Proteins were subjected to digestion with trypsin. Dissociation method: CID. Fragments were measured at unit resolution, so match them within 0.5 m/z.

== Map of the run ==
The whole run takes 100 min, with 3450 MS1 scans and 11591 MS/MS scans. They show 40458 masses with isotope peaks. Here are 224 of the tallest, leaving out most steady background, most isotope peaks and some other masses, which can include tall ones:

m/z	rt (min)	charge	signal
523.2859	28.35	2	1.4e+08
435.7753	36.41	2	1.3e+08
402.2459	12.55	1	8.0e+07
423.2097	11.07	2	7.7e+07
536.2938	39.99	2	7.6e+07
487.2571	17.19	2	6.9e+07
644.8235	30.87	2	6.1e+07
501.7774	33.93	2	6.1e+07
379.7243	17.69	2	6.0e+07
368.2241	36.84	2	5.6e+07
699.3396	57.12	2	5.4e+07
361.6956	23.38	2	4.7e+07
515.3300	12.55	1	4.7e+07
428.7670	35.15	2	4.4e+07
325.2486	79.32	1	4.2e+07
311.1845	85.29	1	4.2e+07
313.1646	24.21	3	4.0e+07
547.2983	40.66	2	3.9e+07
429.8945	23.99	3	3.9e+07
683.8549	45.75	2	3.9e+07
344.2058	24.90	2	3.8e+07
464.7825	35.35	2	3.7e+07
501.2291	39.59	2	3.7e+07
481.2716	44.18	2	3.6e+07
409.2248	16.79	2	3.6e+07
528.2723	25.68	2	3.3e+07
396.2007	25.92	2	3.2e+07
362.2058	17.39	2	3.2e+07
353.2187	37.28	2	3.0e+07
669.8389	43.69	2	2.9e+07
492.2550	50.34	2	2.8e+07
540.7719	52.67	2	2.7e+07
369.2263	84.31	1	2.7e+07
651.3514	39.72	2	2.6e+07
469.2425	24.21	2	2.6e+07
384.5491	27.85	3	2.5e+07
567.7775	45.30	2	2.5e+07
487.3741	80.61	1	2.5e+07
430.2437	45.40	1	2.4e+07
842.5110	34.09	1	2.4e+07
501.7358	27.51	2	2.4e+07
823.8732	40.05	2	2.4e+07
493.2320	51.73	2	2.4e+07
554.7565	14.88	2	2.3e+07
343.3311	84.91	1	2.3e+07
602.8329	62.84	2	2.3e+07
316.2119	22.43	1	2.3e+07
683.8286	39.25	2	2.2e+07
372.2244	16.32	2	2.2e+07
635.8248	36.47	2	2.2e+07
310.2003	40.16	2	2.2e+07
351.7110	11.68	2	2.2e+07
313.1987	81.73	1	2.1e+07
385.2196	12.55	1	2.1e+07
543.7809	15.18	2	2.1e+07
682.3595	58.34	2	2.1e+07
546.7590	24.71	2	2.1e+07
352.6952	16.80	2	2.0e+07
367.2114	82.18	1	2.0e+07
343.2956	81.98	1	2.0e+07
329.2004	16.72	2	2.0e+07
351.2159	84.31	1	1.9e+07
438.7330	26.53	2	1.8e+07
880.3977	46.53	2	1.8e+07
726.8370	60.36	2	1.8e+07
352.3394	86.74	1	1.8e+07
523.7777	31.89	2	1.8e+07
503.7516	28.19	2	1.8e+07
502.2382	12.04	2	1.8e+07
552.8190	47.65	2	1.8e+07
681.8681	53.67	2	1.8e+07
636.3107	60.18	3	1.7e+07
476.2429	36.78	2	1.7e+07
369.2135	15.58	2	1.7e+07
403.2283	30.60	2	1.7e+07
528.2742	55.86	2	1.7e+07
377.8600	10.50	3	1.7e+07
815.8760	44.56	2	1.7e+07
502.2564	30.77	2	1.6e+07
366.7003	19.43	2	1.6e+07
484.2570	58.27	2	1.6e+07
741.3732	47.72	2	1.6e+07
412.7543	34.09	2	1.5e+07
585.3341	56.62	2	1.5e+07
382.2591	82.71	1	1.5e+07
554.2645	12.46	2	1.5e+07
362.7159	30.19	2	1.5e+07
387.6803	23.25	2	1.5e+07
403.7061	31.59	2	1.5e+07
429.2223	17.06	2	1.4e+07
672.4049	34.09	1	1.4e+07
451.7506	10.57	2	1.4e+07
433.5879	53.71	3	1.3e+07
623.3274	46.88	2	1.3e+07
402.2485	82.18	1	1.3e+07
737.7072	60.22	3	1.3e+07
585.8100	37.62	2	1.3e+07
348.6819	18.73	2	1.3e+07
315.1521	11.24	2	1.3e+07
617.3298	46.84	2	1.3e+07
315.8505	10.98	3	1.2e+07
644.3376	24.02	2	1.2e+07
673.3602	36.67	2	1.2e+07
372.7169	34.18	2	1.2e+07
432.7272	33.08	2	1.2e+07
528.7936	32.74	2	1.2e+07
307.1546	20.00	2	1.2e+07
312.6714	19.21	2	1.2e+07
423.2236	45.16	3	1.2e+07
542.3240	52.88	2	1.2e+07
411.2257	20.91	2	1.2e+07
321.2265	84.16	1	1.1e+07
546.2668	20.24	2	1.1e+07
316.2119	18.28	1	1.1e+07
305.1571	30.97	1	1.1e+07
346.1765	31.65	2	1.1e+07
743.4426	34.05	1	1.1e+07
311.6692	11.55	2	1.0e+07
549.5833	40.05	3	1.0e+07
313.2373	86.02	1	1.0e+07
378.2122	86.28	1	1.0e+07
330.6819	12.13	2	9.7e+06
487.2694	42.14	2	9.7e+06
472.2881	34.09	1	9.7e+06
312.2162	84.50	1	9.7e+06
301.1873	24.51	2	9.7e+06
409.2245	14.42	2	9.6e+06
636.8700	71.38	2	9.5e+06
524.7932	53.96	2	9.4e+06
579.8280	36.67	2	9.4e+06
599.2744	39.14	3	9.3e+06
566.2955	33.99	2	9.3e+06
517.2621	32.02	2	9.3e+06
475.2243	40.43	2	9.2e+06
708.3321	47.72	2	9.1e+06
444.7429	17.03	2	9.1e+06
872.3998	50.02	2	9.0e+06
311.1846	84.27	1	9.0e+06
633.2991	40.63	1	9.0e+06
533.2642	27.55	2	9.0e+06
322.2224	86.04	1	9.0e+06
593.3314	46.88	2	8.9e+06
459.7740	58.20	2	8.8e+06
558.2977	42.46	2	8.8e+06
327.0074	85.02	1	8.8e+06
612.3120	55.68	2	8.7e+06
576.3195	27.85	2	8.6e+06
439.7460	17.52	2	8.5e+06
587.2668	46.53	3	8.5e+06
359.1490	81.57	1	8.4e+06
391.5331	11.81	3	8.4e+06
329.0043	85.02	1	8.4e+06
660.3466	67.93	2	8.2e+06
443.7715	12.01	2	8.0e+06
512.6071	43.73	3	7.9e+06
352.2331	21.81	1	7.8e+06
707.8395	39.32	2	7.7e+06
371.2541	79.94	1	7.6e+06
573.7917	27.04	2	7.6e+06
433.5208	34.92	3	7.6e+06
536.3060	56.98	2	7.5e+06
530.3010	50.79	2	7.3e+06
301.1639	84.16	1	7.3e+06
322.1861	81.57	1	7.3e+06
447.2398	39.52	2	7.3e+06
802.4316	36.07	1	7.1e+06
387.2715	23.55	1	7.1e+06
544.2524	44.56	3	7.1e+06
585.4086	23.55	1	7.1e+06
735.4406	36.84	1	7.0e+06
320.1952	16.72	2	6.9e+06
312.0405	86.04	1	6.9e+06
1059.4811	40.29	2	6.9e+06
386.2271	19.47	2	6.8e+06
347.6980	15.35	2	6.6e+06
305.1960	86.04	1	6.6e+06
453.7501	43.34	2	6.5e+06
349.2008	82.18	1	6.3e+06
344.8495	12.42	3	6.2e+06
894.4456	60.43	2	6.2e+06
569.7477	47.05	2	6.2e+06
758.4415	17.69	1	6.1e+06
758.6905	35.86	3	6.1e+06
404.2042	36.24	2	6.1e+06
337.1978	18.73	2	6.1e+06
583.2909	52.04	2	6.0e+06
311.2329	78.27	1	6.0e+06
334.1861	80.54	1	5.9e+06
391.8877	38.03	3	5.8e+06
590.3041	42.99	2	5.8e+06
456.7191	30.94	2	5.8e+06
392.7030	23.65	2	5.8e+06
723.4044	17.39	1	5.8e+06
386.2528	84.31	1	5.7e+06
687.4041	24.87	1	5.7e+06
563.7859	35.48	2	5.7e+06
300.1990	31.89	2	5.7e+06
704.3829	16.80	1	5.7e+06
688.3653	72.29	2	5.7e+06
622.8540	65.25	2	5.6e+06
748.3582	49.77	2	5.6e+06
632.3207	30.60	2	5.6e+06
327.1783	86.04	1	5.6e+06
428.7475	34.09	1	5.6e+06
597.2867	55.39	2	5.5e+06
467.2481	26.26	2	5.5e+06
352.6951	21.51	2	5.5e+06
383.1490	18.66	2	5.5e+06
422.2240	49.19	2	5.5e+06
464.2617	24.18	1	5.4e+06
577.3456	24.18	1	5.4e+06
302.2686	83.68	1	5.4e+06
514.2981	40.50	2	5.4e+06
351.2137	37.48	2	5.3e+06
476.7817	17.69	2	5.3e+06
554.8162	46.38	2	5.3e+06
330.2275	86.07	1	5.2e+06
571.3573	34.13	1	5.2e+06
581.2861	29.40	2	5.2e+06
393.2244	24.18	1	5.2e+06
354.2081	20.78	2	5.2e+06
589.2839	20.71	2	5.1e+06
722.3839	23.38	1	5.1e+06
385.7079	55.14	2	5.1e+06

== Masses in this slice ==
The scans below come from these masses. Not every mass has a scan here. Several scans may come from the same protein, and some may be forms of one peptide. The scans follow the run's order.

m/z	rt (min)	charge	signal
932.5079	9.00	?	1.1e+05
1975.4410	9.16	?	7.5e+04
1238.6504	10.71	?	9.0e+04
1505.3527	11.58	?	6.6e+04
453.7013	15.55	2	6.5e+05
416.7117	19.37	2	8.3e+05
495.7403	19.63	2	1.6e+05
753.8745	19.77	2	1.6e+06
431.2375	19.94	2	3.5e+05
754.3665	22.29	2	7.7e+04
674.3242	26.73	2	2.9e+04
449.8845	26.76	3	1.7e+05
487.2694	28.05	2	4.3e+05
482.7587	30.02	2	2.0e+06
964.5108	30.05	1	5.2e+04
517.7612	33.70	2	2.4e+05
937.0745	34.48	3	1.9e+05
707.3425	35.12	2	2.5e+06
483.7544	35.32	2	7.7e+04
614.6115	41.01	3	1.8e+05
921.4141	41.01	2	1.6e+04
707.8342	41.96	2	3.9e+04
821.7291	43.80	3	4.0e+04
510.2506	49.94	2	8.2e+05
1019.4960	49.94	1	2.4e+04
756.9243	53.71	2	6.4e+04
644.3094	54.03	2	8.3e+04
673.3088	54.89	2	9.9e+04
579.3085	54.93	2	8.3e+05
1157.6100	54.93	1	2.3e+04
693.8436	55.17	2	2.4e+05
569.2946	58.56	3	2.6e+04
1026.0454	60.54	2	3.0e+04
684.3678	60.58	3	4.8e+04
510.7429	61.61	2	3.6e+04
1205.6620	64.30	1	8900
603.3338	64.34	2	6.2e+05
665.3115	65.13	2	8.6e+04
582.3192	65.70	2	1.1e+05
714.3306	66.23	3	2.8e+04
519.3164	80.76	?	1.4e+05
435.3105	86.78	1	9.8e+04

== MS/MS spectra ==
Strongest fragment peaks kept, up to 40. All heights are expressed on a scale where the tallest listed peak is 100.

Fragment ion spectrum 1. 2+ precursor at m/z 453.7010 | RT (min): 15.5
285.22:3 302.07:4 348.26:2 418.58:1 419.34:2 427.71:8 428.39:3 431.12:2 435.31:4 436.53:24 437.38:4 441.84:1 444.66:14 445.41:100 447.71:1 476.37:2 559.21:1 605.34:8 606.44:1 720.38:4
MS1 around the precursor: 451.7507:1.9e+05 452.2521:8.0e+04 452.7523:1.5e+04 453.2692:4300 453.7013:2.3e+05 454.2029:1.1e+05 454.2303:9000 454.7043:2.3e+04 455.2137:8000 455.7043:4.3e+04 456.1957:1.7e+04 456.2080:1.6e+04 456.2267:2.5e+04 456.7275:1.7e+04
Assigned peaks:
ion	m/z
y3+	348.26
y5+	605.34
y6+	720.38
b2+	302.07
b2-NH3+	285.22
prec-H2O++	444.66
y5+ M+1	606.44
Assignment: WDEQSNK
Probability: 0.99
Protein: Listeria/Bacterioides repeat-containing protein (SAMN02745229_03511, A0A1M6DFM6, Butyrivibrio fibrisolvens)

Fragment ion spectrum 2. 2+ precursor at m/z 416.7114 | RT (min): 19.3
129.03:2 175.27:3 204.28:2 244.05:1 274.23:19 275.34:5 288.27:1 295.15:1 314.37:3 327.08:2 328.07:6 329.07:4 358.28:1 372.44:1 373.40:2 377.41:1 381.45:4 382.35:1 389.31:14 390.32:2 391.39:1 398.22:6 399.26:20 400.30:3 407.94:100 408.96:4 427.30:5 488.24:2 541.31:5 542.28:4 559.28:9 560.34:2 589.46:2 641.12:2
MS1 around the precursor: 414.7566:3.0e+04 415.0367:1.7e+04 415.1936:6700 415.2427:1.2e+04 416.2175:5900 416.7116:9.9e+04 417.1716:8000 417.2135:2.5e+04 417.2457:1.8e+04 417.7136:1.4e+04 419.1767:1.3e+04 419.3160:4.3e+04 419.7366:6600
Assigned peaks:
ion	m/z
y1+	175.27
y2+	274.23
y3+	389.31
b5+	559.28
b3-H2O+	327.08
b3-NH3+	328.07
b4-NH3+	427.30
b5-H2O+	541.31
prec-H2O++	407.94
y3+ M+1	390.32
b5+ M+1	560.34
Assignment: QDTVDVR
Probability: 0.90
Protein: Listeria/Bacterioides repeat-containing protein (SAMN02745229_03511, A0A1M6DFM6, Butyrivibrio fibrisolvens)

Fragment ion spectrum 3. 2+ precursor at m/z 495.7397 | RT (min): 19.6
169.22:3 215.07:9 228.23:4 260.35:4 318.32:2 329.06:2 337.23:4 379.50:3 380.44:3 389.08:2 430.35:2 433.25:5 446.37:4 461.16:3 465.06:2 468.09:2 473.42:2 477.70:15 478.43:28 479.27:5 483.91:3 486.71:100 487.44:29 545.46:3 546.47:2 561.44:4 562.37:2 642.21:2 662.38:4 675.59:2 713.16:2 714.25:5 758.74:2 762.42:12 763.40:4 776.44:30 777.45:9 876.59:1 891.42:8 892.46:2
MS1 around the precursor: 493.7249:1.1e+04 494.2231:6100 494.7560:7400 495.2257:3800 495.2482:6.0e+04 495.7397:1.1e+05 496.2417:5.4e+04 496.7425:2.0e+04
Assigned peaks:
ion	m/z
y2+	260.35
y5+	561.44
y6+	662.38
y7+	776.44
y8+	891.42
b2+	215.07
b4+	430.35
b5+	545.46
b7-NH3+	714.25
prec-H2O++	486.71
y5+ M+1	562.37
y7+ M+1	777.45
y8+ M+1	892.46
Assignment: VDNTDGELK
Probability: 0.99
Protein: Uncharacterized protein (SAMN02745229_02558, A0A1M5ZQ71, Butyrivibrio fibrisolvens)

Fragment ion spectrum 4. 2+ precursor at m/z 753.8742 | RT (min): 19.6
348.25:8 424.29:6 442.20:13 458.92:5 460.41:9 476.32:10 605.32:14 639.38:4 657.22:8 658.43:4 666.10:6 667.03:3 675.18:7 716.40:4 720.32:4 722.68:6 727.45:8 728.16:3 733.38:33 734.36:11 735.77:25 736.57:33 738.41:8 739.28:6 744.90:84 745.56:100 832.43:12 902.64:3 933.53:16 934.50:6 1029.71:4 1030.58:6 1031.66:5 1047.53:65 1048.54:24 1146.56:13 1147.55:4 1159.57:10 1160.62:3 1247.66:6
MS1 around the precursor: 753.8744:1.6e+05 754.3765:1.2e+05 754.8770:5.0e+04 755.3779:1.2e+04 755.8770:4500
Assigned peaks:
ion	m/z
y4+	348.25
y5+	476.32
y6+	605.32
y7+	733.38
y8+	832.43
y9+	933.53
y10+	1047.53
y11+	1146.56
y12+	1247.66
b5+	460.41
b9+	902.64
b11+	1159.57
y7-NH3+	716.40
y10-NH3+	1030.58
b5-H2O+	442.20
b7-H2O+	657.22
prec-H2O++	744.90
y7+ M+1	734.36
y9+ M+1	934.50
y10+ M+1	1048.54
y11+ M+1	1147.55
b11+ M+1	1160.62
Assignment: TGTTVNTVQEQGSGK
Probability: 0.99
Protein: Listeria/Bacterioides repeat-containing protein (SAMN02745229_03511, A0A1M6DFM6, Butyrivibrio fibrisolvens)

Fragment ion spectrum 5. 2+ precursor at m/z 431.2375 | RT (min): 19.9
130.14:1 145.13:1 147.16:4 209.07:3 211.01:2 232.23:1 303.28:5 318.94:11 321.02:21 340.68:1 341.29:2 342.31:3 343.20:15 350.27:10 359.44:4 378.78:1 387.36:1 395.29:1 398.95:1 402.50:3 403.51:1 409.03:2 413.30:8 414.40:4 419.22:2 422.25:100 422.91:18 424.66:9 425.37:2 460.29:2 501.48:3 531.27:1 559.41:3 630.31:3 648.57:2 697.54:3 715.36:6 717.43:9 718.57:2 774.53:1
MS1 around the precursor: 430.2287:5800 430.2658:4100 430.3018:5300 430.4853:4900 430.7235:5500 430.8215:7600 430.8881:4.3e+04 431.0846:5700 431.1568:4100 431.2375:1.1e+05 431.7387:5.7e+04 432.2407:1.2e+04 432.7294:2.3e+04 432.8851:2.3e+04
Assigned peaks:
ion	m/z
y1+	147.16
y3+	303.28
y4+	402.50
y5+	501.48
y6+	630.31
y7+	717.43
y7++	359.44
b6+	559.41
b8+	715.36
y7-H2O++	350.27
b4-H2O+	343.20
b8-H2O+	697.54
prec-H2O++	422.25
y4+ M+1	403.51
y7+ M+1	718.57
Assignment: SGSEVVGVK
Probability: 0.99
Protein: Uncharacterized protein (SAMN02745229_02558, A0A1M5ZQ71, Butyrivibrio fibrisolvens)

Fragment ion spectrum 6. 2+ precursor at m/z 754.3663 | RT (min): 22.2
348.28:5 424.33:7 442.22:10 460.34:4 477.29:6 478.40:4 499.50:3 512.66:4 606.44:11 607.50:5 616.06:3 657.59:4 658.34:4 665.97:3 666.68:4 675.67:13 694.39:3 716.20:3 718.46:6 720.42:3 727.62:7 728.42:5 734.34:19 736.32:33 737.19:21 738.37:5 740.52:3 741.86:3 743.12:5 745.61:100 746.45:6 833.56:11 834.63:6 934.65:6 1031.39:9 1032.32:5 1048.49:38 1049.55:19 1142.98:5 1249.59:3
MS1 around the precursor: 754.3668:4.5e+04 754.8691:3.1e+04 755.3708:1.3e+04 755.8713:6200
Assigned peaks:
ion	m/z
y4+	348.28
y5+	477.29
y6+	606.44
y7+	734.34
y8+	833.56
y9+	934.65
y10+	1048.49
y13++	675.67
b10+	1031.39
b5-H2O+	442.22
b7-H2O+	657.59
prec-H2O++	745.61
y6+ M+1	607.50
y8+ M+1	834.63
b10+ M+1	1032.32
y10+ M+1	1049.55
Assignment: TGTTVNTVQEQ[Deamidated]GSGK
Probability: 0.90
Other contenders: TGTTVNTVQ[Deamidated]EQGSGK, 0.05
Protein: Listeria/Bacterioides repeat-containing protein (SAMN02745229_03511, A0A1M6DFM6, Butyrivibrio fibrisolvens)

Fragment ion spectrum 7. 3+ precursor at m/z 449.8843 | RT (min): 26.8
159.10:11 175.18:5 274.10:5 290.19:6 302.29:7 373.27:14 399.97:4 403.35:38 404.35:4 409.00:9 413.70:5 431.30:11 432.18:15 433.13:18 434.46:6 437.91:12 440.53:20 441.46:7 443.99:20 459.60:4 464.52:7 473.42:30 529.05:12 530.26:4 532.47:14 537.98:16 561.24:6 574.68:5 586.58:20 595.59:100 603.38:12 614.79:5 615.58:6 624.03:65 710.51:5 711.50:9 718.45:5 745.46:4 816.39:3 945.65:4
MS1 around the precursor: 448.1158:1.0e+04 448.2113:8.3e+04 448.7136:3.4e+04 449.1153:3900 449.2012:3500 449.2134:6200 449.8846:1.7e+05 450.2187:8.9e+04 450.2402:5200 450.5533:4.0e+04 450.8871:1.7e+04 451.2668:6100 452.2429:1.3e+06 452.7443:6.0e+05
Assigned peaks:
ion	m/z
y1+	175.18
y2+	290.19
y3+	403.35
y4+	532.47
y5+	603.38
y5++	302.29
y6+	718.45
y8+	945.65
y9++	537.98
y10++	595.59
y11++	624.03
b2+	159.10
b3+	274.10
b7+	745.46
b7++	373.27
b8+	816.39
b8++	409.00
y9-H2O++	529.05
y10-H2O++	586.58
b9++ or y8++	473.42
prec-H2O+++	443.99
y3+ M+1	404.35
Assignment: TGDEKVDAEIDR
Probability: 0.99
Protein: Uncharacterized protein (SAMN02745229_02558, A0A1M5ZQ71, Butyrivibrio fibrisolvens)

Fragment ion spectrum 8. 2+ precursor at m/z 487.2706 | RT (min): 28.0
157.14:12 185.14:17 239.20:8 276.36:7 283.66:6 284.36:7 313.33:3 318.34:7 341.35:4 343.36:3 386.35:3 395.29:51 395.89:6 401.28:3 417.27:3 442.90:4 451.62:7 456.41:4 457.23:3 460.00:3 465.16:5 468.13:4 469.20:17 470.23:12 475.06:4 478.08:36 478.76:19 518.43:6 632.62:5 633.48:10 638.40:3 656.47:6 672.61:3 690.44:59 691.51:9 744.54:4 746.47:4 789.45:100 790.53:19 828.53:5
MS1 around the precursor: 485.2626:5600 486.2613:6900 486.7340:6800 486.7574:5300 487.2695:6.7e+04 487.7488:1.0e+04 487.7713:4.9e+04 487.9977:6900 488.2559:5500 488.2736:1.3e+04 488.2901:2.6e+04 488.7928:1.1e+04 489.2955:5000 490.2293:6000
Assigned peaks:
ion	m/z
y3+	318.34
y4+	417.27
y5+	518.43
y6+	633.48
y7+	690.44
y8+	789.45
y8++	395.29
b2+	185.14
b3+	284.36
b4+	341.35
b5+	456.41
b7+	656.47
b7-H2O+	638.40
a2+	157.14
a4+	313.33
prec-H2O++	478.08
y7+ M+1	691.51
y8+ M+1	790.53
Assignment: ALVGDTVGNK
Probability: 0.99
Protein: Uncharacterized protein (SAMN02745229_02558, A0A1M5ZQ71, Butyrivibrio fibrisolvens)

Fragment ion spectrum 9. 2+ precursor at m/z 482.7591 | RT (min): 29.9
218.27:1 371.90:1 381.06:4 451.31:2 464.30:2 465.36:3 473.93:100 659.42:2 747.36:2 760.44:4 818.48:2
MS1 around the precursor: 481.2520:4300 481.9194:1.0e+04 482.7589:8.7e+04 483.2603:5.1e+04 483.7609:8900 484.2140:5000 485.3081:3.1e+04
Assigned peaks:
ion	m/z
y2+	218.27
y7+	760.44
y7++	381.06
b7+	747.36
b8+	818.48
prec-H2O++	473.93
Assignment: GFTQEAIAK
Probability: 0.99
Protein: Listeria/Bacterioides repeat-containing protein (SAMN02745229_03511, A0A1M6DFM6, Butyrivibrio fibrisolvens)

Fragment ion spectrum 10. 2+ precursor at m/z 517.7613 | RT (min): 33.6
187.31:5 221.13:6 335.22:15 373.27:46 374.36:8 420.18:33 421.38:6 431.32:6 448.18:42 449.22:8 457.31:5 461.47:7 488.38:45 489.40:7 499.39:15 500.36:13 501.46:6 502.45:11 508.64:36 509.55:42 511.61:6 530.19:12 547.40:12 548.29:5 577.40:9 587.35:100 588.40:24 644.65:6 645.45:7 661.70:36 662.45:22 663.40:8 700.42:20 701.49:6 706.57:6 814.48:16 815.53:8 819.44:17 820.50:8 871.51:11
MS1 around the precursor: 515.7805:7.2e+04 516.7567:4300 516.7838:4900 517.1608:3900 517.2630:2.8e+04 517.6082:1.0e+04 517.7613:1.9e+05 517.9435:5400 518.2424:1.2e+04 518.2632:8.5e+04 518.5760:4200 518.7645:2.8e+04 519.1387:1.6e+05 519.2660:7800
Assigned peaks:
ion	m/z
y3+	373.27
y4+	488.38
y5+	587.35
y6+	700.42
y7+	814.48
y8+	871.51
b2+	221.13
b3+	335.22
b4+	448.18
b5+	547.40
b6+	662.45
b4-NH3+	431.32
b6-NH3+	645.45
prec-H2O++	508.64
y3+ M+1	374.36
b4+ M+1	449.22
y4+ M+1	489.40
b5+ M+1	548.29
y5+ M+1	588.40
b6+ M+1	663.40
y6+ M+1	701.49
y7+ M+1	815.53
Assignment: YGNIVDPEK
Probability: 0.99
Protein: Listeria/Bacterioides repeat-containing protein (SAMN02745229_03511, A0A1M6DFM6, Butyrivibrio fibrisolvens)

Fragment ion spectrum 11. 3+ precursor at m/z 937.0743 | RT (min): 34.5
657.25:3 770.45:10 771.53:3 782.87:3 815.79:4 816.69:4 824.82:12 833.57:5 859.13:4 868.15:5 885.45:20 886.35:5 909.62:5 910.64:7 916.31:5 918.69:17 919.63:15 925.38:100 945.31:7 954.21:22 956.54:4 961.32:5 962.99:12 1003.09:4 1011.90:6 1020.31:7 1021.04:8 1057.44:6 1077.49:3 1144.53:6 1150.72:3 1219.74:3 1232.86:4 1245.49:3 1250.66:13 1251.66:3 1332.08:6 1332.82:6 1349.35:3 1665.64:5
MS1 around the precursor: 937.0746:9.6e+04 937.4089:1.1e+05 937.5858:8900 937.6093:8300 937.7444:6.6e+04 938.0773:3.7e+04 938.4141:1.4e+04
Assigned peaks:
ion	m/z
y6+	770.45
y7+	885.45
y8+	956.54
y9+	1057.44
y10+	1144.53
y11+	1245.49
y17++	910.64
b12+	1077.49
b17++	782.87
b18+	1665.64
b18++	833.57
b21++	962.99
b24++	1150.72
b26++	1250.66
b27++	1332.08
b20-H2O++	918.69
b21-H2O++	954.21
b18-H2O++ or b18-NH3++	824.82
y6+ M+1	771.53
y7+ M+1	886.35
Assignment: SGNNPSSSGTTSTGNNTTSTADPYAEYK
Probability: 0.90
Protein: Uncharacterized protein (SAMN02745229_02558, A0A1M5ZQ71, Butyrivibrio fibrisolvens)

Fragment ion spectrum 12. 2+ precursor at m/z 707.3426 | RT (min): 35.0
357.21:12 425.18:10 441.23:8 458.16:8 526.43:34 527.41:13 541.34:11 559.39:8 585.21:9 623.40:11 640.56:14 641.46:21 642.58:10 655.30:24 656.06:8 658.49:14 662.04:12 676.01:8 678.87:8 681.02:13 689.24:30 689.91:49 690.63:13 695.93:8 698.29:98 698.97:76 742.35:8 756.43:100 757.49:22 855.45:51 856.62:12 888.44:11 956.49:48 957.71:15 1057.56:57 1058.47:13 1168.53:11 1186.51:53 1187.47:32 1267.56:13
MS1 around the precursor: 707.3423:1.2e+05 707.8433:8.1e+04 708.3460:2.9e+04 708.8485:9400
Assigned peaks:
ion	m/z
y3+	425.18
y4+	526.43
y5+	655.30
y6+	756.43
y7+	855.45
y8+	956.49
y9+	1057.56
y10+	1186.51
b3+	357.21
b4+	458.16
b5+	559.39
b6+	658.49
b8+	888.44
b11+	1267.56
y10-H2O+	1168.53
b4-NH3+	441.23
b5-H2O+	541.34
b7-NH3+	742.35
prec-H2O++	698.29
y4+ M+1	527.41
y6+ M+1	757.49
y7+ M+1	856.62
y9+ M+1	1058.47
y10+ M+1	1187.47
Assignment: LNETTVTETYDK
Probability: 0.99
Protein: Listeria/Bacterioides repeat-containing protein (SAMN02745229_03511, A0A1M6DFM6, Butyrivibrio fibrisolvens)

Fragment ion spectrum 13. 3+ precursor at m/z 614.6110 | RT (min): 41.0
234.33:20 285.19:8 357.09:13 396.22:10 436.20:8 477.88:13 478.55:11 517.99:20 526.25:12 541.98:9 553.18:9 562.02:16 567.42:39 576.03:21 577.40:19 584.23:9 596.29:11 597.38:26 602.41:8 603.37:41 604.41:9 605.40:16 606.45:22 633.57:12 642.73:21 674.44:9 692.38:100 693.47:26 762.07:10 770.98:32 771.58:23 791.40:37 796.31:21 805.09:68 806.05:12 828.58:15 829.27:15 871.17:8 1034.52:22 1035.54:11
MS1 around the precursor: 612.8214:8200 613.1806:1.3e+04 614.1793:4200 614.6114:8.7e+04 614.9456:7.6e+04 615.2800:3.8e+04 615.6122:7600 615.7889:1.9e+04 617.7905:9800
Assigned peaks:
ion	m/z
y2+	234.33
y5+	577.40
y6+	692.38
y7+	791.40
y7++	396.22
y8++	477.88
y9++	541.98
y11++	642.73
y13++	770.98
y14++	828.58
b8++	526.25
b9++	576.03
b13++	805.09
y13-H2O++	762.07
b10++ or y11-H2O++	633.57
y6+ M+1	693.47
Assignment: WDEQSNKYVDVEDSK
Probability: 0.99
Protein: Listeria/Bacterioides repeat-containing protein (SAMN02745229_03511, A0A1M6DFM6, Butyrivibrio fibrisolvens)

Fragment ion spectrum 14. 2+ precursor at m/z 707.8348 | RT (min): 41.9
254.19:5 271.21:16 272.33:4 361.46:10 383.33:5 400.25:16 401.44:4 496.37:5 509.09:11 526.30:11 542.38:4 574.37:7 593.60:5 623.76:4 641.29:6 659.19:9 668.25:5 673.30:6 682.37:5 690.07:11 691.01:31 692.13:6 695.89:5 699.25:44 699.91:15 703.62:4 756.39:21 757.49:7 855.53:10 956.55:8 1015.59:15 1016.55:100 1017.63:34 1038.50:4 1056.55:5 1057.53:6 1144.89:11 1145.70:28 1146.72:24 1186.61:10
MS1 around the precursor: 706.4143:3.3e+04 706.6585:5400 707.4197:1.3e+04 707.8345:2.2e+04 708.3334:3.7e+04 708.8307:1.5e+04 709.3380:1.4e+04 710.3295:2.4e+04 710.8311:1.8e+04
Relative to scan 12, the neutral mass is about 0.98 Da heavier. Shared peaks include that scan's y4+, y6+, y7+, y8+, y9+ and y10+.
Assigned peaks:
ion	m/z
y4+	526.30
y6+	756.39
y7+	855.53
y8+	956.55
y9+	1057.53
y10+	1186.61
b5-H2O+	542.38
b6-H2O+	641.29
prec-H2O++	699.25
y6+ M+1	757.49
Assignment: LN[Deamidated]ETTVTETYDK
Probability: 0.98
Protein: Listeria/Bacterioides repeat-containing protein (SAMN02745229_03511, A0A1M6DFM6, Butyrivibrio fibrisolvens)

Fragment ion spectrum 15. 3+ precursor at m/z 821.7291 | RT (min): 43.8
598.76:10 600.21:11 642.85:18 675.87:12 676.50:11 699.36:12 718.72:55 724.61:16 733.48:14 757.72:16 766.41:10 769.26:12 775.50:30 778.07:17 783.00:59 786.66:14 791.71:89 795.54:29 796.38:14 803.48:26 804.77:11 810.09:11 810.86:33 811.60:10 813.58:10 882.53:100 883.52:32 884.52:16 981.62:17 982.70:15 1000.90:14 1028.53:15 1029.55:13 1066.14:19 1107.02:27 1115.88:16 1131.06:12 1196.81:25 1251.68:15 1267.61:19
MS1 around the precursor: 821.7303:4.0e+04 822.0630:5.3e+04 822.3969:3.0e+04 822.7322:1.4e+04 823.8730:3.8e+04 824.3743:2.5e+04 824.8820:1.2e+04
Assigned peaks:
ion	m/z
y7+	795.54
y8+	882.53
y9+	981.62
y11+	1196.81
y14++	718.72
y15++	775.50
y16++	810.86
b5+	699.36
b9+	1028.53
b12+	1267.61
b15++	791.71
b20++	1066.14
b21++	1115.88
b13-H2O++	675.87
b11++ or y11++	598.76
y7+ M+1	796.38
y8+ M+1	883.52
Assignment: YDKEYSGANPAATNVSGEYIVSK
Probability: 0.99
Protein: Listeria/Bacterioides repeat-containing protein (SAMN02745229_03511, A0A1M6DFM6, Butyrivibrio fibrisolvens)

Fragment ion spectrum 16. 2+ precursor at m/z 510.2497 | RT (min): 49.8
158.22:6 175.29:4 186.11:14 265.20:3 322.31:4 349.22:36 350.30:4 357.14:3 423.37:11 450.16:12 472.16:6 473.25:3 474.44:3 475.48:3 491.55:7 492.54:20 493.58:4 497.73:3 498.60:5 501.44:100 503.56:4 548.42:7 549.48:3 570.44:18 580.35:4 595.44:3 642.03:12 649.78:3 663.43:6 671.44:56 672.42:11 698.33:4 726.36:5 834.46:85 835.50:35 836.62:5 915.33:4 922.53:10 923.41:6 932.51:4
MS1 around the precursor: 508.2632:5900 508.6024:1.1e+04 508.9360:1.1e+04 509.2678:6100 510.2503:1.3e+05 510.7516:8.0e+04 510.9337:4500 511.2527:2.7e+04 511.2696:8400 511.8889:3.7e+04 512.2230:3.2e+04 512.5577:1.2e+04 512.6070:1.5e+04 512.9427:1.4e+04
Assigned peaks:
ion	m/z
y1+	175.29
y2+	322.31
y3+	423.37
y4+	570.44
y5+	671.44
y6+	834.46
b2+	186.11
b3+	349.22
b4+	450.16
b6+	698.33
b5-NH3+	580.35
prec-H2O++	501.44
b3+ M+1	350.30
y5+ M+1	672.42
y6+ M+1	835.50
Assignment: NAYTFTFR
Probability: 0.99
Protein: Listeria/Bacterioides repeat-containing protein (SAMN02745229_03511, A0A1M6DFM6, Butyrivibrio fibrisolvens)

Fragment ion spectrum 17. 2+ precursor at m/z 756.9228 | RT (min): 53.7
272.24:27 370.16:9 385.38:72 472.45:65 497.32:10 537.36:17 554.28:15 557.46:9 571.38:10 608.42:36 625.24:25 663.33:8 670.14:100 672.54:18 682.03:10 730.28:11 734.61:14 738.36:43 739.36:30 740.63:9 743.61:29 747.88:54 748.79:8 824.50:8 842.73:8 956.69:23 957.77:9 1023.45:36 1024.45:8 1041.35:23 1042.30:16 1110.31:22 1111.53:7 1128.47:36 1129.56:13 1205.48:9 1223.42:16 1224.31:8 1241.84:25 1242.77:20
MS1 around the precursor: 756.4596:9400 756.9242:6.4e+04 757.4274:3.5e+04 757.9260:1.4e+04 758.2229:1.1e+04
Assigned peaks: -
Assignment: no confident match

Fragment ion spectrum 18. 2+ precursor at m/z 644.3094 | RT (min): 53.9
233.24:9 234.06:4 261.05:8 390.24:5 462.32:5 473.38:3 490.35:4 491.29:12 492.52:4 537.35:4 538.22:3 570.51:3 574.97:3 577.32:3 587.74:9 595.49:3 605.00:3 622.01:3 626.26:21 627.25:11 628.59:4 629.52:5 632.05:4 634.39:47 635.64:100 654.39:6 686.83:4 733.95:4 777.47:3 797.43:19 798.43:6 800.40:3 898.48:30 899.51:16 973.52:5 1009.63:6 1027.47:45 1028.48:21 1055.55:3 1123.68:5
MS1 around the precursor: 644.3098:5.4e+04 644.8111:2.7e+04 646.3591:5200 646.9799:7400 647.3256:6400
Assigned peaks:
ion	m/z
y4+	462.32
y5+	577.32
y6+	634.39
y7+	797.43
y8+	898.48
y9+	1027.47
y10++	587.74
b2+	261.05
b3+	390.24
b4+	491.29
b5+	654.39
y9-H2O+	1009.63
b4-H2O+	473.38
b10-H2O+	1123.68
a2+	233.24
prec-H2O++	635.64
y8+ M+1	899.51
y9+ M+1	1028.48
Assignment: LFETYGDDLSK
Probability: 0.99
Protein: Uncharacterized protein (SAMN02745229_02558, A0A1M5ZQ71, Butyrivibrio fibrisolvens)

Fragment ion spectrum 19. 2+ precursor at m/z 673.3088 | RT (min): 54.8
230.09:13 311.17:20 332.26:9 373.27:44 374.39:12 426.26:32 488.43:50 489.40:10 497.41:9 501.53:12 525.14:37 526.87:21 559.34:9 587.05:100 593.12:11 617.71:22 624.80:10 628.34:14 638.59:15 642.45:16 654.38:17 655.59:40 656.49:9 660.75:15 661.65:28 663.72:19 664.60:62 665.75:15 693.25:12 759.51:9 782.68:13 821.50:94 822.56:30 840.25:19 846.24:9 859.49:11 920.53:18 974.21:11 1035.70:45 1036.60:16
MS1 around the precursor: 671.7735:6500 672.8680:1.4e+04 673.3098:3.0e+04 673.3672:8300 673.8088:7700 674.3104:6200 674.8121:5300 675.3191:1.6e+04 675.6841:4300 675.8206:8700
Assigned peaks:
ion	m/z
y3+	373.27
y4+	488.43
y5+	587.05
y7+	821.50
y8+	920.53
y9+	1035.70
b2+	311.17
b3+	426.26
b4+	525.14
b6+	759.51
b5-H2O+	654.38
a4+	497.41
prec-H2O++	664.60
y3+ M+1	374.39
y4+ M+1	489.40
y7+ M+1	822.56
y9+ M+1	1036.60
Assignment: YM[Oxidation]DVFSVDPTR
Probability: 0.99
Protein: Uncharacterized protein (SAMN02745229_02558, A0A1M5ZQ71, Butyrivibrio fibrisolvens)

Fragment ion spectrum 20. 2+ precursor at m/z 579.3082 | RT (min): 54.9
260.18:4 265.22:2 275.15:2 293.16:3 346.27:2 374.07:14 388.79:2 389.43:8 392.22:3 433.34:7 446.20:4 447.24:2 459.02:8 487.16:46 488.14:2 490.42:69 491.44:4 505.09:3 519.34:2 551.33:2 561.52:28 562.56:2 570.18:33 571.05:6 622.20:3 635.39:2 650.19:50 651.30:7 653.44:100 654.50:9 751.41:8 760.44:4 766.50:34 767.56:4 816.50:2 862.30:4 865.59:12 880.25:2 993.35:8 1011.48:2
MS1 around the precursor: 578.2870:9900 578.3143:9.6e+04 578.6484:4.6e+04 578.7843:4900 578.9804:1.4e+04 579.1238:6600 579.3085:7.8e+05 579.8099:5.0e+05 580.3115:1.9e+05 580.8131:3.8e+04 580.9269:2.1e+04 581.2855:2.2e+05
Assigned peaks:
ion	m/z
y2+	260.18
y3+	389.43
y4+	490.42
y5+	653.44
y6+	766.50
y7+	865.59
y7++	433.34
b2+	293.16
b3+	392.22
y5-H2O+	635.39
b2-H2O+	275.15
b3-H2O+	374.07
b6-H2O+	751.41
a2+	265.22
prec-H2O++	570.18
y4+ M+1	491.44
y5+ M+1	654.50
y6+ M+1	767.56
Assignment: EYVLYTELK
Probability: 0.99
Protein: Listeria/Bacterioides repeat-containing protein (SAMN02745229_03511, A0A1M6DFM6, Butyrivibrio fibrisolvens)

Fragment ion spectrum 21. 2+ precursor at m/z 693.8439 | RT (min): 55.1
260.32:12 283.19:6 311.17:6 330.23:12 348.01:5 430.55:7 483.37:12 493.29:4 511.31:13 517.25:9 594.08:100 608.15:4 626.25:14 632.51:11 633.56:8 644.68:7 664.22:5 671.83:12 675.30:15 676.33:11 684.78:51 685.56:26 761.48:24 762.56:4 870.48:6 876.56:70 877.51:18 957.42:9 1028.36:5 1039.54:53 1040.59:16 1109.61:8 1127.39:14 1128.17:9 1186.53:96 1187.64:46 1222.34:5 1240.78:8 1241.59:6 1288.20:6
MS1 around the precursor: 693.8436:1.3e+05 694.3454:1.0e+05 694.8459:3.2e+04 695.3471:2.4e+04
Assigned peaks:
ion	m/z
y2+	260.32
y5+	517.25
y6+	632.51
y7+	761.48
y8+	876.56
y9+	1039.54
y10+	1186.53
y10++	594.08
y11++	644.68
b3+	348.01
b4+	511.31
b5+	626.25
b7+	870.48
b8+	957.42
b9+	1028.36
b10+	1127.39
b11+	1240.78
b3-H2O+	330.23
b4-H2O+	493.29
b5-H2O+	608.15
b10-H2O+	1109.61
a4+	483.37
prec-H2O++	684.78
y7+ M+1	762.56
y8+ M+1	877.51
y9+ M+1	1040.59
y10+ M+1	1187.64
b11+ M+1	1241.59
Assignment: VTFYDEDSAVLK
Probability: 0.99
Protein: Listeria/Bacterioides repeat-containing protein (SAMN02745229_03511, A0A1M6DFM6, Butyrivibrio fibrisolvens)

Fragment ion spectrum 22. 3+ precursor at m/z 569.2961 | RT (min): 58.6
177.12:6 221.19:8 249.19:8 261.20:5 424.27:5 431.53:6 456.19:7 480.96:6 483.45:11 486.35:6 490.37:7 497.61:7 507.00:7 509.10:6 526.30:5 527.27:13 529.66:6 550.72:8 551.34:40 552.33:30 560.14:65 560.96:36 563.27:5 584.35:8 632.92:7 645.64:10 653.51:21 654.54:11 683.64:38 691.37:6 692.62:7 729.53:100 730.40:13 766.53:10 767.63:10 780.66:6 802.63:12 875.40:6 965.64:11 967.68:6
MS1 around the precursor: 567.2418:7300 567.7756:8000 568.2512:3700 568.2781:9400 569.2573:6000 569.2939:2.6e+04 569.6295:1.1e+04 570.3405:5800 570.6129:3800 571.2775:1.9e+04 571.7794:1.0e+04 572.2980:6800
Relative to scan 20, this peptide measures about 548.26 Da heavier. Recurring here: that scan's y4+, y5+ and y6+.
Assigned peaks:
ion	m/z
y4+	490.37
y5+	653.51
y6+	766.53
y12++	729.53
b2+	249.19
b9++	527.27
b13++	780.66
a2+	221.19
y5+ M+1	654.54
Assignment: TFN[Deamidated]GKEYVLYTELK
Probability: 0.60
Protein: Listeria/Bacterioides repeat-containing protein (SAMN02745229_03511, A0A1M6DFM6, Butyrivibrio fibrisolvens), if the peptide is right

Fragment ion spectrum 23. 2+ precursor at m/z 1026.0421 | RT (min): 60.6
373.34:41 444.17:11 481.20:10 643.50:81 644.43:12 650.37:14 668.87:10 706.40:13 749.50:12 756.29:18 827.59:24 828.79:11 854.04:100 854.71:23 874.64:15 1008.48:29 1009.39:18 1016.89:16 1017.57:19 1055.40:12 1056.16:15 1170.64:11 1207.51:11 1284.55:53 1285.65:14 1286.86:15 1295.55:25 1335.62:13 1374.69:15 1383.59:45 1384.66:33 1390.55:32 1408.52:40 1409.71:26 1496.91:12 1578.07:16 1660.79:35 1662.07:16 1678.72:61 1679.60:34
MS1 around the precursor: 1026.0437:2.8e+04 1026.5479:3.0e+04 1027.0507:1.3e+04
Assigned peaks:
ion	m/z
y3+	373.34
y4+	444.17
y6+	643.50
y7+	756.29
y8+	827.59
y10+	1055.40
y11+	1170.64
y12+	1284.55
y13+	1383.59
y14+	1496.91
y16++	854.04
b13+	1295.55
b14+	1408.52
b17+	1678.72
b7-H2O+	650.37
b12-NH3+	1207.51
b14-H2O+	1390.55
b17-H2O+	1660.79
prec-H2O++	1016.89
y6+ M+1	644.43
y8+ M+1	828.79
y12+ M+1	1285.65
y13+ M+1	1384.66
b14+ M+1	1409.71
b17+ M+1	1679.60
Assignment: ADGTPLIVNDEVAIQAAPTR
Probability: 0.99
Protein: Listeria/Bacterioides repeat-containing protein (SAMN02745229_03511, A0A1M6DFM6, Butyrivibrio fibrisolvens)

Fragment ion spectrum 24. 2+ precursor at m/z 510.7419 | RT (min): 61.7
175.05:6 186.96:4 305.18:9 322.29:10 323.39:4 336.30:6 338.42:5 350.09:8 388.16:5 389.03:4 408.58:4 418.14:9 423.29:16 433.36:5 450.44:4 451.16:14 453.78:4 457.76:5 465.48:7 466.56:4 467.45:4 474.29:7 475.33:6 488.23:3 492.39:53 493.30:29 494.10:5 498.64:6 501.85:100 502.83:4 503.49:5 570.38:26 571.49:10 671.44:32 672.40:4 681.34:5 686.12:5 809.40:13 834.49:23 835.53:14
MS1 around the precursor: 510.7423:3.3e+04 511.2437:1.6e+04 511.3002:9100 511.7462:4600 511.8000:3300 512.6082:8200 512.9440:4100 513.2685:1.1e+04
Relative to scan 16, this peptide measures about 0.98 Da heavier. Recurring here: that scan's y1+, y2+, y3+, y4+, y5+ and y6+.
Assigned peaks:
ion	m/z
y1+	175.05
y2+	322.29
y3+	423.29
y4+	570.38
y5+	671.44
y5++	336.30
y6+	834.49
y6++	418.14
b3+	350.09
b4+	451.16
y2-NH3+	305.18
b4-H2O+	433.36
b6-H2O+	681.34
prec-H2O++	501.85
y4+ M+1	571.49
y5+ M+1	672.40
y6+ M+1	835.53
Assignment: N[Deamidated]AYTFTFR
Probability: 0.95
Protein: Listeria/Bacterioides repeat-containing protein (SAMN02745229_03511, A0A1M6DFM6, Butyrivibrio fibrisolvens)

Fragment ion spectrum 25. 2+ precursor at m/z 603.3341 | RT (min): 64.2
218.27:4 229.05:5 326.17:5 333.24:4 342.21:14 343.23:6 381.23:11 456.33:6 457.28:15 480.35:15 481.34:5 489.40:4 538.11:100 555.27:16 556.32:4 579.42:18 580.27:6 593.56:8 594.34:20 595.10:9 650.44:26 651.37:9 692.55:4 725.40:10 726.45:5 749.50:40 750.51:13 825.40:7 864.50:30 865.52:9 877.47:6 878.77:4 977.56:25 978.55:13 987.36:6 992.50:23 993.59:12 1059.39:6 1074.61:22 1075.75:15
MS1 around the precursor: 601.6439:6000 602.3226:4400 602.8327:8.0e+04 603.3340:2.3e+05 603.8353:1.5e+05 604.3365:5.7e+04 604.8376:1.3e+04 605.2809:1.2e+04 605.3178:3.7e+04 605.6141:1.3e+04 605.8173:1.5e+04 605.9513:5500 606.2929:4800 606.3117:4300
Assigned peaks:
ion	m/z
y2+	218.27
y3+	381.23
y4+	480.35
y5+	579.42
y6+	692.55
y7+	749.50
y8+	864.50
y9+	977.56
y9++	489.40
y10+	1074.61
y10++	538.11
b2+	229.05
b3+	342.21
b4+	457.28
b7+	726.45
b8+	825.40
prec-H2O++	594.34
y4+ M+1	481.34
y5+ M+1	580.27
y7+ M+1	750.51
y8+ M+1	865.52
y9+ M+1	978.55
y10+ M+1	1075.75
Assignment: MPLDGIVVYAK
Probability: 0.99
Protein: Listeria/Bacterioides repeat-containing protein (SAMN02745229_03511, A0A1M6DFM6, Butyrivibrio fibrisolvens)

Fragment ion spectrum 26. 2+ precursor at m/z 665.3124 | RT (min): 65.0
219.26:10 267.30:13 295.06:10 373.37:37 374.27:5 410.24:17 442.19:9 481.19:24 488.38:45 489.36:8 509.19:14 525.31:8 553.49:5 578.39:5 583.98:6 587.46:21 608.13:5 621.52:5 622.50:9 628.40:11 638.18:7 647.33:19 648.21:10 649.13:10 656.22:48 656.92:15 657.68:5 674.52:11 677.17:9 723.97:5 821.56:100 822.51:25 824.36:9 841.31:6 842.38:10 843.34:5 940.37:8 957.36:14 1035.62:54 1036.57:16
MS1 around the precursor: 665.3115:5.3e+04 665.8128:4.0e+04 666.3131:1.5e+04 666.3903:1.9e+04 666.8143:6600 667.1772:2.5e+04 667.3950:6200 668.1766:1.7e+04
Compared with scan 19, this peptide measures about 15.99 Da lighter. The peaks in common include scan 19's y3+, y4+, y5+, y7+ and y9+. Shifted by that mass: scan 19's b2+ to 295.06, b3+ to 410.24, b4+ to 509.19.
Assigned peaks:
ion	m/z
y3+	373.37
y4+	488.38
y5+	587.46
y6+	674.52
y7+	821.56
y9+	1035.62
y10++	583.98
b2+	295.06
b3+	410.24
b4+	509.19
b7+	842.38
b8+	957.36
b5-H2O+	638.18
b7-H2O+	824.36
a2+	267.30
a4+	481.19
a5+	628.40
y3+ M+1	374.27
y4+ M+1	489.36
y7+ M+1	822.51
b7+ M+1	843.34
Assignment: YMDVFSVDPTR
Probability: 0.99
Protein: Uncharacterized protein (SAMN02745229_02558, A0A1M5ZQ71, Butyrivibrio fibrisolvens)

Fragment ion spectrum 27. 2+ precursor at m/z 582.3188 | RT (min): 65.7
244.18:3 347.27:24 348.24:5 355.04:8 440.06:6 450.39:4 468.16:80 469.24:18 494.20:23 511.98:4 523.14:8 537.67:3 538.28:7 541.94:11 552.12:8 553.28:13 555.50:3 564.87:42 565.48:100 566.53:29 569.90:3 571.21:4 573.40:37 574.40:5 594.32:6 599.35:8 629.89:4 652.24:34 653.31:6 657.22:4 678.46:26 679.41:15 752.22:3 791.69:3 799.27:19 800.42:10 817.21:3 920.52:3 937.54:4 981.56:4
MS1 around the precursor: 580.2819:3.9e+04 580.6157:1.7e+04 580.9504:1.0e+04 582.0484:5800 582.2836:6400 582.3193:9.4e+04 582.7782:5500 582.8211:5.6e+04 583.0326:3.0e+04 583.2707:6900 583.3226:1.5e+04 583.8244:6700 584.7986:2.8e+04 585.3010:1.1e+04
Assigned peaks:
ion	m/z
y3+	347.27
y4+	494.20
y5+	565.48
y6+	678.46
y7+	791.69
y8+	920.52
b2+	244.18
b5+	599.35
b3-H2O+	355.04
b4-H2O+	468.16
b6-H2O+	652.24
b7-H2O+	799.27
prec-H2O++	573.40
y5+ M+1	566.53
Assignment: ENELIAFSLK
Probability: 0.99
Protein: Uncharacterized protein (SAMN02745229_02558, A0A1M5ZQ71, Butyrivibrio fibrisolvens)

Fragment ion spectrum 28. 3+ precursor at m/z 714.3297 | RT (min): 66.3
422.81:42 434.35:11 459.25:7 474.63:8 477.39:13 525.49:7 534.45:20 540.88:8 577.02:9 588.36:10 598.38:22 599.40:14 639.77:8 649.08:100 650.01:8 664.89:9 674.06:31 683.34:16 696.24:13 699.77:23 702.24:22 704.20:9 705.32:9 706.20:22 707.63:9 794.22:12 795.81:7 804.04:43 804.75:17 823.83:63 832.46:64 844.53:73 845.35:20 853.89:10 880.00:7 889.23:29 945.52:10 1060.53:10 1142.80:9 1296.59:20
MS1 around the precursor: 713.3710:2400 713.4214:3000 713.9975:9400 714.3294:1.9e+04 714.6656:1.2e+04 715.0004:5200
Assigned peaks: -
Assignment: unassigned

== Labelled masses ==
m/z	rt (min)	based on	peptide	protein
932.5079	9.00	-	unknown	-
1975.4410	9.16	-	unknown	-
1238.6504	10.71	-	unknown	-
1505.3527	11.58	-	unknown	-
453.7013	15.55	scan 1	WDEQSNK	Listeria/Bacterioides repeat-containing protein (A0A1M6DFM6)
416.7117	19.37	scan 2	QDTVDVR	Listeria/Bacterioides repeat-containing protein (A0A1M6DFM6)
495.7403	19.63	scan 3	VDNTDGELK	Uncharacterized protein (A0A1M5ZQ71)
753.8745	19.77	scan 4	TGTTVNTVQEQGSGK	Listeria/Bacterioides repeat-containing protein (A0A1M6DFM6)
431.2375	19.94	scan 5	SGSEVVGVK	Uncharacterized protein (A0A1M5ZQ71)
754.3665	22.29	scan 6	TGTTVNTVQEQ[Deamidated]GSGK (site uncertain)	Listeria/Bacterioides repeat-containing protein (A0A1M6DFM6)
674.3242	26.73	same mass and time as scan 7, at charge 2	TGDEKVDAEIDR	Uncharacterized protein (A0A1M5ZQ71)
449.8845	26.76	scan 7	TGDEKVDAEIDR	Uncharacterized protein (A0A1M5ZQ71)
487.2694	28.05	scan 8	ALVGDTVGNK	Uncharacterized protein (A0A1M5ZQ71)
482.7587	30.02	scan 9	GFTQEAIAK	Listeria/Bacterioides repeat-containing protein (A0A1M6DFM6)
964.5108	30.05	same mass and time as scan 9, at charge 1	GFTQEAIAK	Listeria/Bacterioides repeat-containing protein (A0A1M6DFM6)
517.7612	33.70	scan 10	YGNIVDPEK	Listeria/Bacterioides repeat-containing protein (A0A1M6DFM6)
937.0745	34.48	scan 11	SGNNPSSSGTTSTGNNTTSTADPYAEYK	Uncharacterized protein (A0A1M5ZQ71)
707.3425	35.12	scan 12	LNETTVTETYDK	Listeria/Bacterioides repeat-containing protein (A0A1M6DFM6)
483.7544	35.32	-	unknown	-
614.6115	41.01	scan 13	WDEQSNKYVDVEDSK	Listeria/Bacterioides repeat-containing protein (A0A1M6DFM6)
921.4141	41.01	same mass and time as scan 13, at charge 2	WDEQSNKYVDVEDSK	Listeria/Bacterioides repeat-containing protein (A0A1M6DFM6)
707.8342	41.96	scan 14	LN[Deamidated]ETTVTETYDK	Listeria/Bacterioides repeat-containing protein (A0A1M6DFM6)
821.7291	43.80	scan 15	YDKEYSGANPAATNVSGEYIVSK	Listeria/Bacterioides repeat-containing protein (A0A1M6DFM6)
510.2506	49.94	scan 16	NAYTFTFR	Listeria/Bacterioides repeat-containing protein (A0A1M6DFM6)
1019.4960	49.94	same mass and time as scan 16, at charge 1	NAYTFTFR	Listeria/Bacterioides repeat-containing protein (A0A1M6DFM6)
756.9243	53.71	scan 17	unknown	-
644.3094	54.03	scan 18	LFETYGDDLSK	Uncharacterized protein (A0A1M5ZQ71)
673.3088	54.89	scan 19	YM[Oxidation]DVFSVDPTR	Uncharacterized protein (A0A1M5ZQ71)
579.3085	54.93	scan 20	EYVLYTELK	Listeria/Bacterioides repeat-containing protein (A0A1M6DFM6)
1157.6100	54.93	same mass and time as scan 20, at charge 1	EYVLYTELK	Listeria/Bacterioides repeat-containing protein (A0A1M6DFM6)
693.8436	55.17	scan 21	VTFYDEDSAVLK	Listeria/Bacterioides repeat-containing protein (A0A1M6DFM6)
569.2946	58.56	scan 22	TFN[Deamidated]GKEYVLYTELK (uncertain)	Listeria/Bacterioides repeat-containing protein (A0A1M6DFM6), if the peptide is right
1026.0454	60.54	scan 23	ADGTPLIVNDEVAIQAAPTR	Listeria/Bacterioides repeat-containing protein (A0A1M6DFM6)
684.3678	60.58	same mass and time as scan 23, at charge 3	ADGTPLIVNDEVAIQAAPTR	Listeria/Bacterioides repeat-containing protein (A0A1M6DFM6)
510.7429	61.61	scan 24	N[Deamidated]AYTFTFR	Listeria/Bacterioides repeat-containing protein (A0A1M6DFM6)
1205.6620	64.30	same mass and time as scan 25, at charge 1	MPLDGIVVYAK	Listeria/Bacterioides repeat-containing protein (A0A1M6DFM6)
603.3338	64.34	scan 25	MPLDGIVVYAK	Listeria/Bacterioides repeat-containing protein (A0A1M6DFM6)
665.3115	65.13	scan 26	YMDVFSVDPTR	Uncharacterized protein (A0A1M5ZQ71)
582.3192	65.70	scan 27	ENELIAFSLK	Uncharacterized protein (A0A1M5ZQ71)
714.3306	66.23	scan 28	unknown	-
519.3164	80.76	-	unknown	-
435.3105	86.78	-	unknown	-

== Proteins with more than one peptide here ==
- Scans 1, 2, 4, 6, 9, 10, 12, 13, 14, 15, 16, 20, 21, 23, 24 and 25: 13 peptides of Listeria/Bacterioides repeat-containing protein (SAMN02745229_03511, A0A1M6DFM6, Butyrivibrio fibrisolvens). These scans cover residues 648-666, 854-868, 910-917, 1018-1026, 1043-1051, 1174-1184, 1255-1266, 1277-1285, 1370-1384, 1459-1478 and 1566-1588 of its 1639 residues. Scan 22 may belong here too.
- Scans 3, 5, 7, 8, 11, 18, 19, 26 and 27: 8 peptides of Uncharacterized protein (SAMN02745229_02558, A0A1M5ZQ71, Butyrivibrio fibrisolvens). These scans cover residues 40-90, 283-293, 414-423, 433-441, 444-452 and 648-657 of its 754 residues.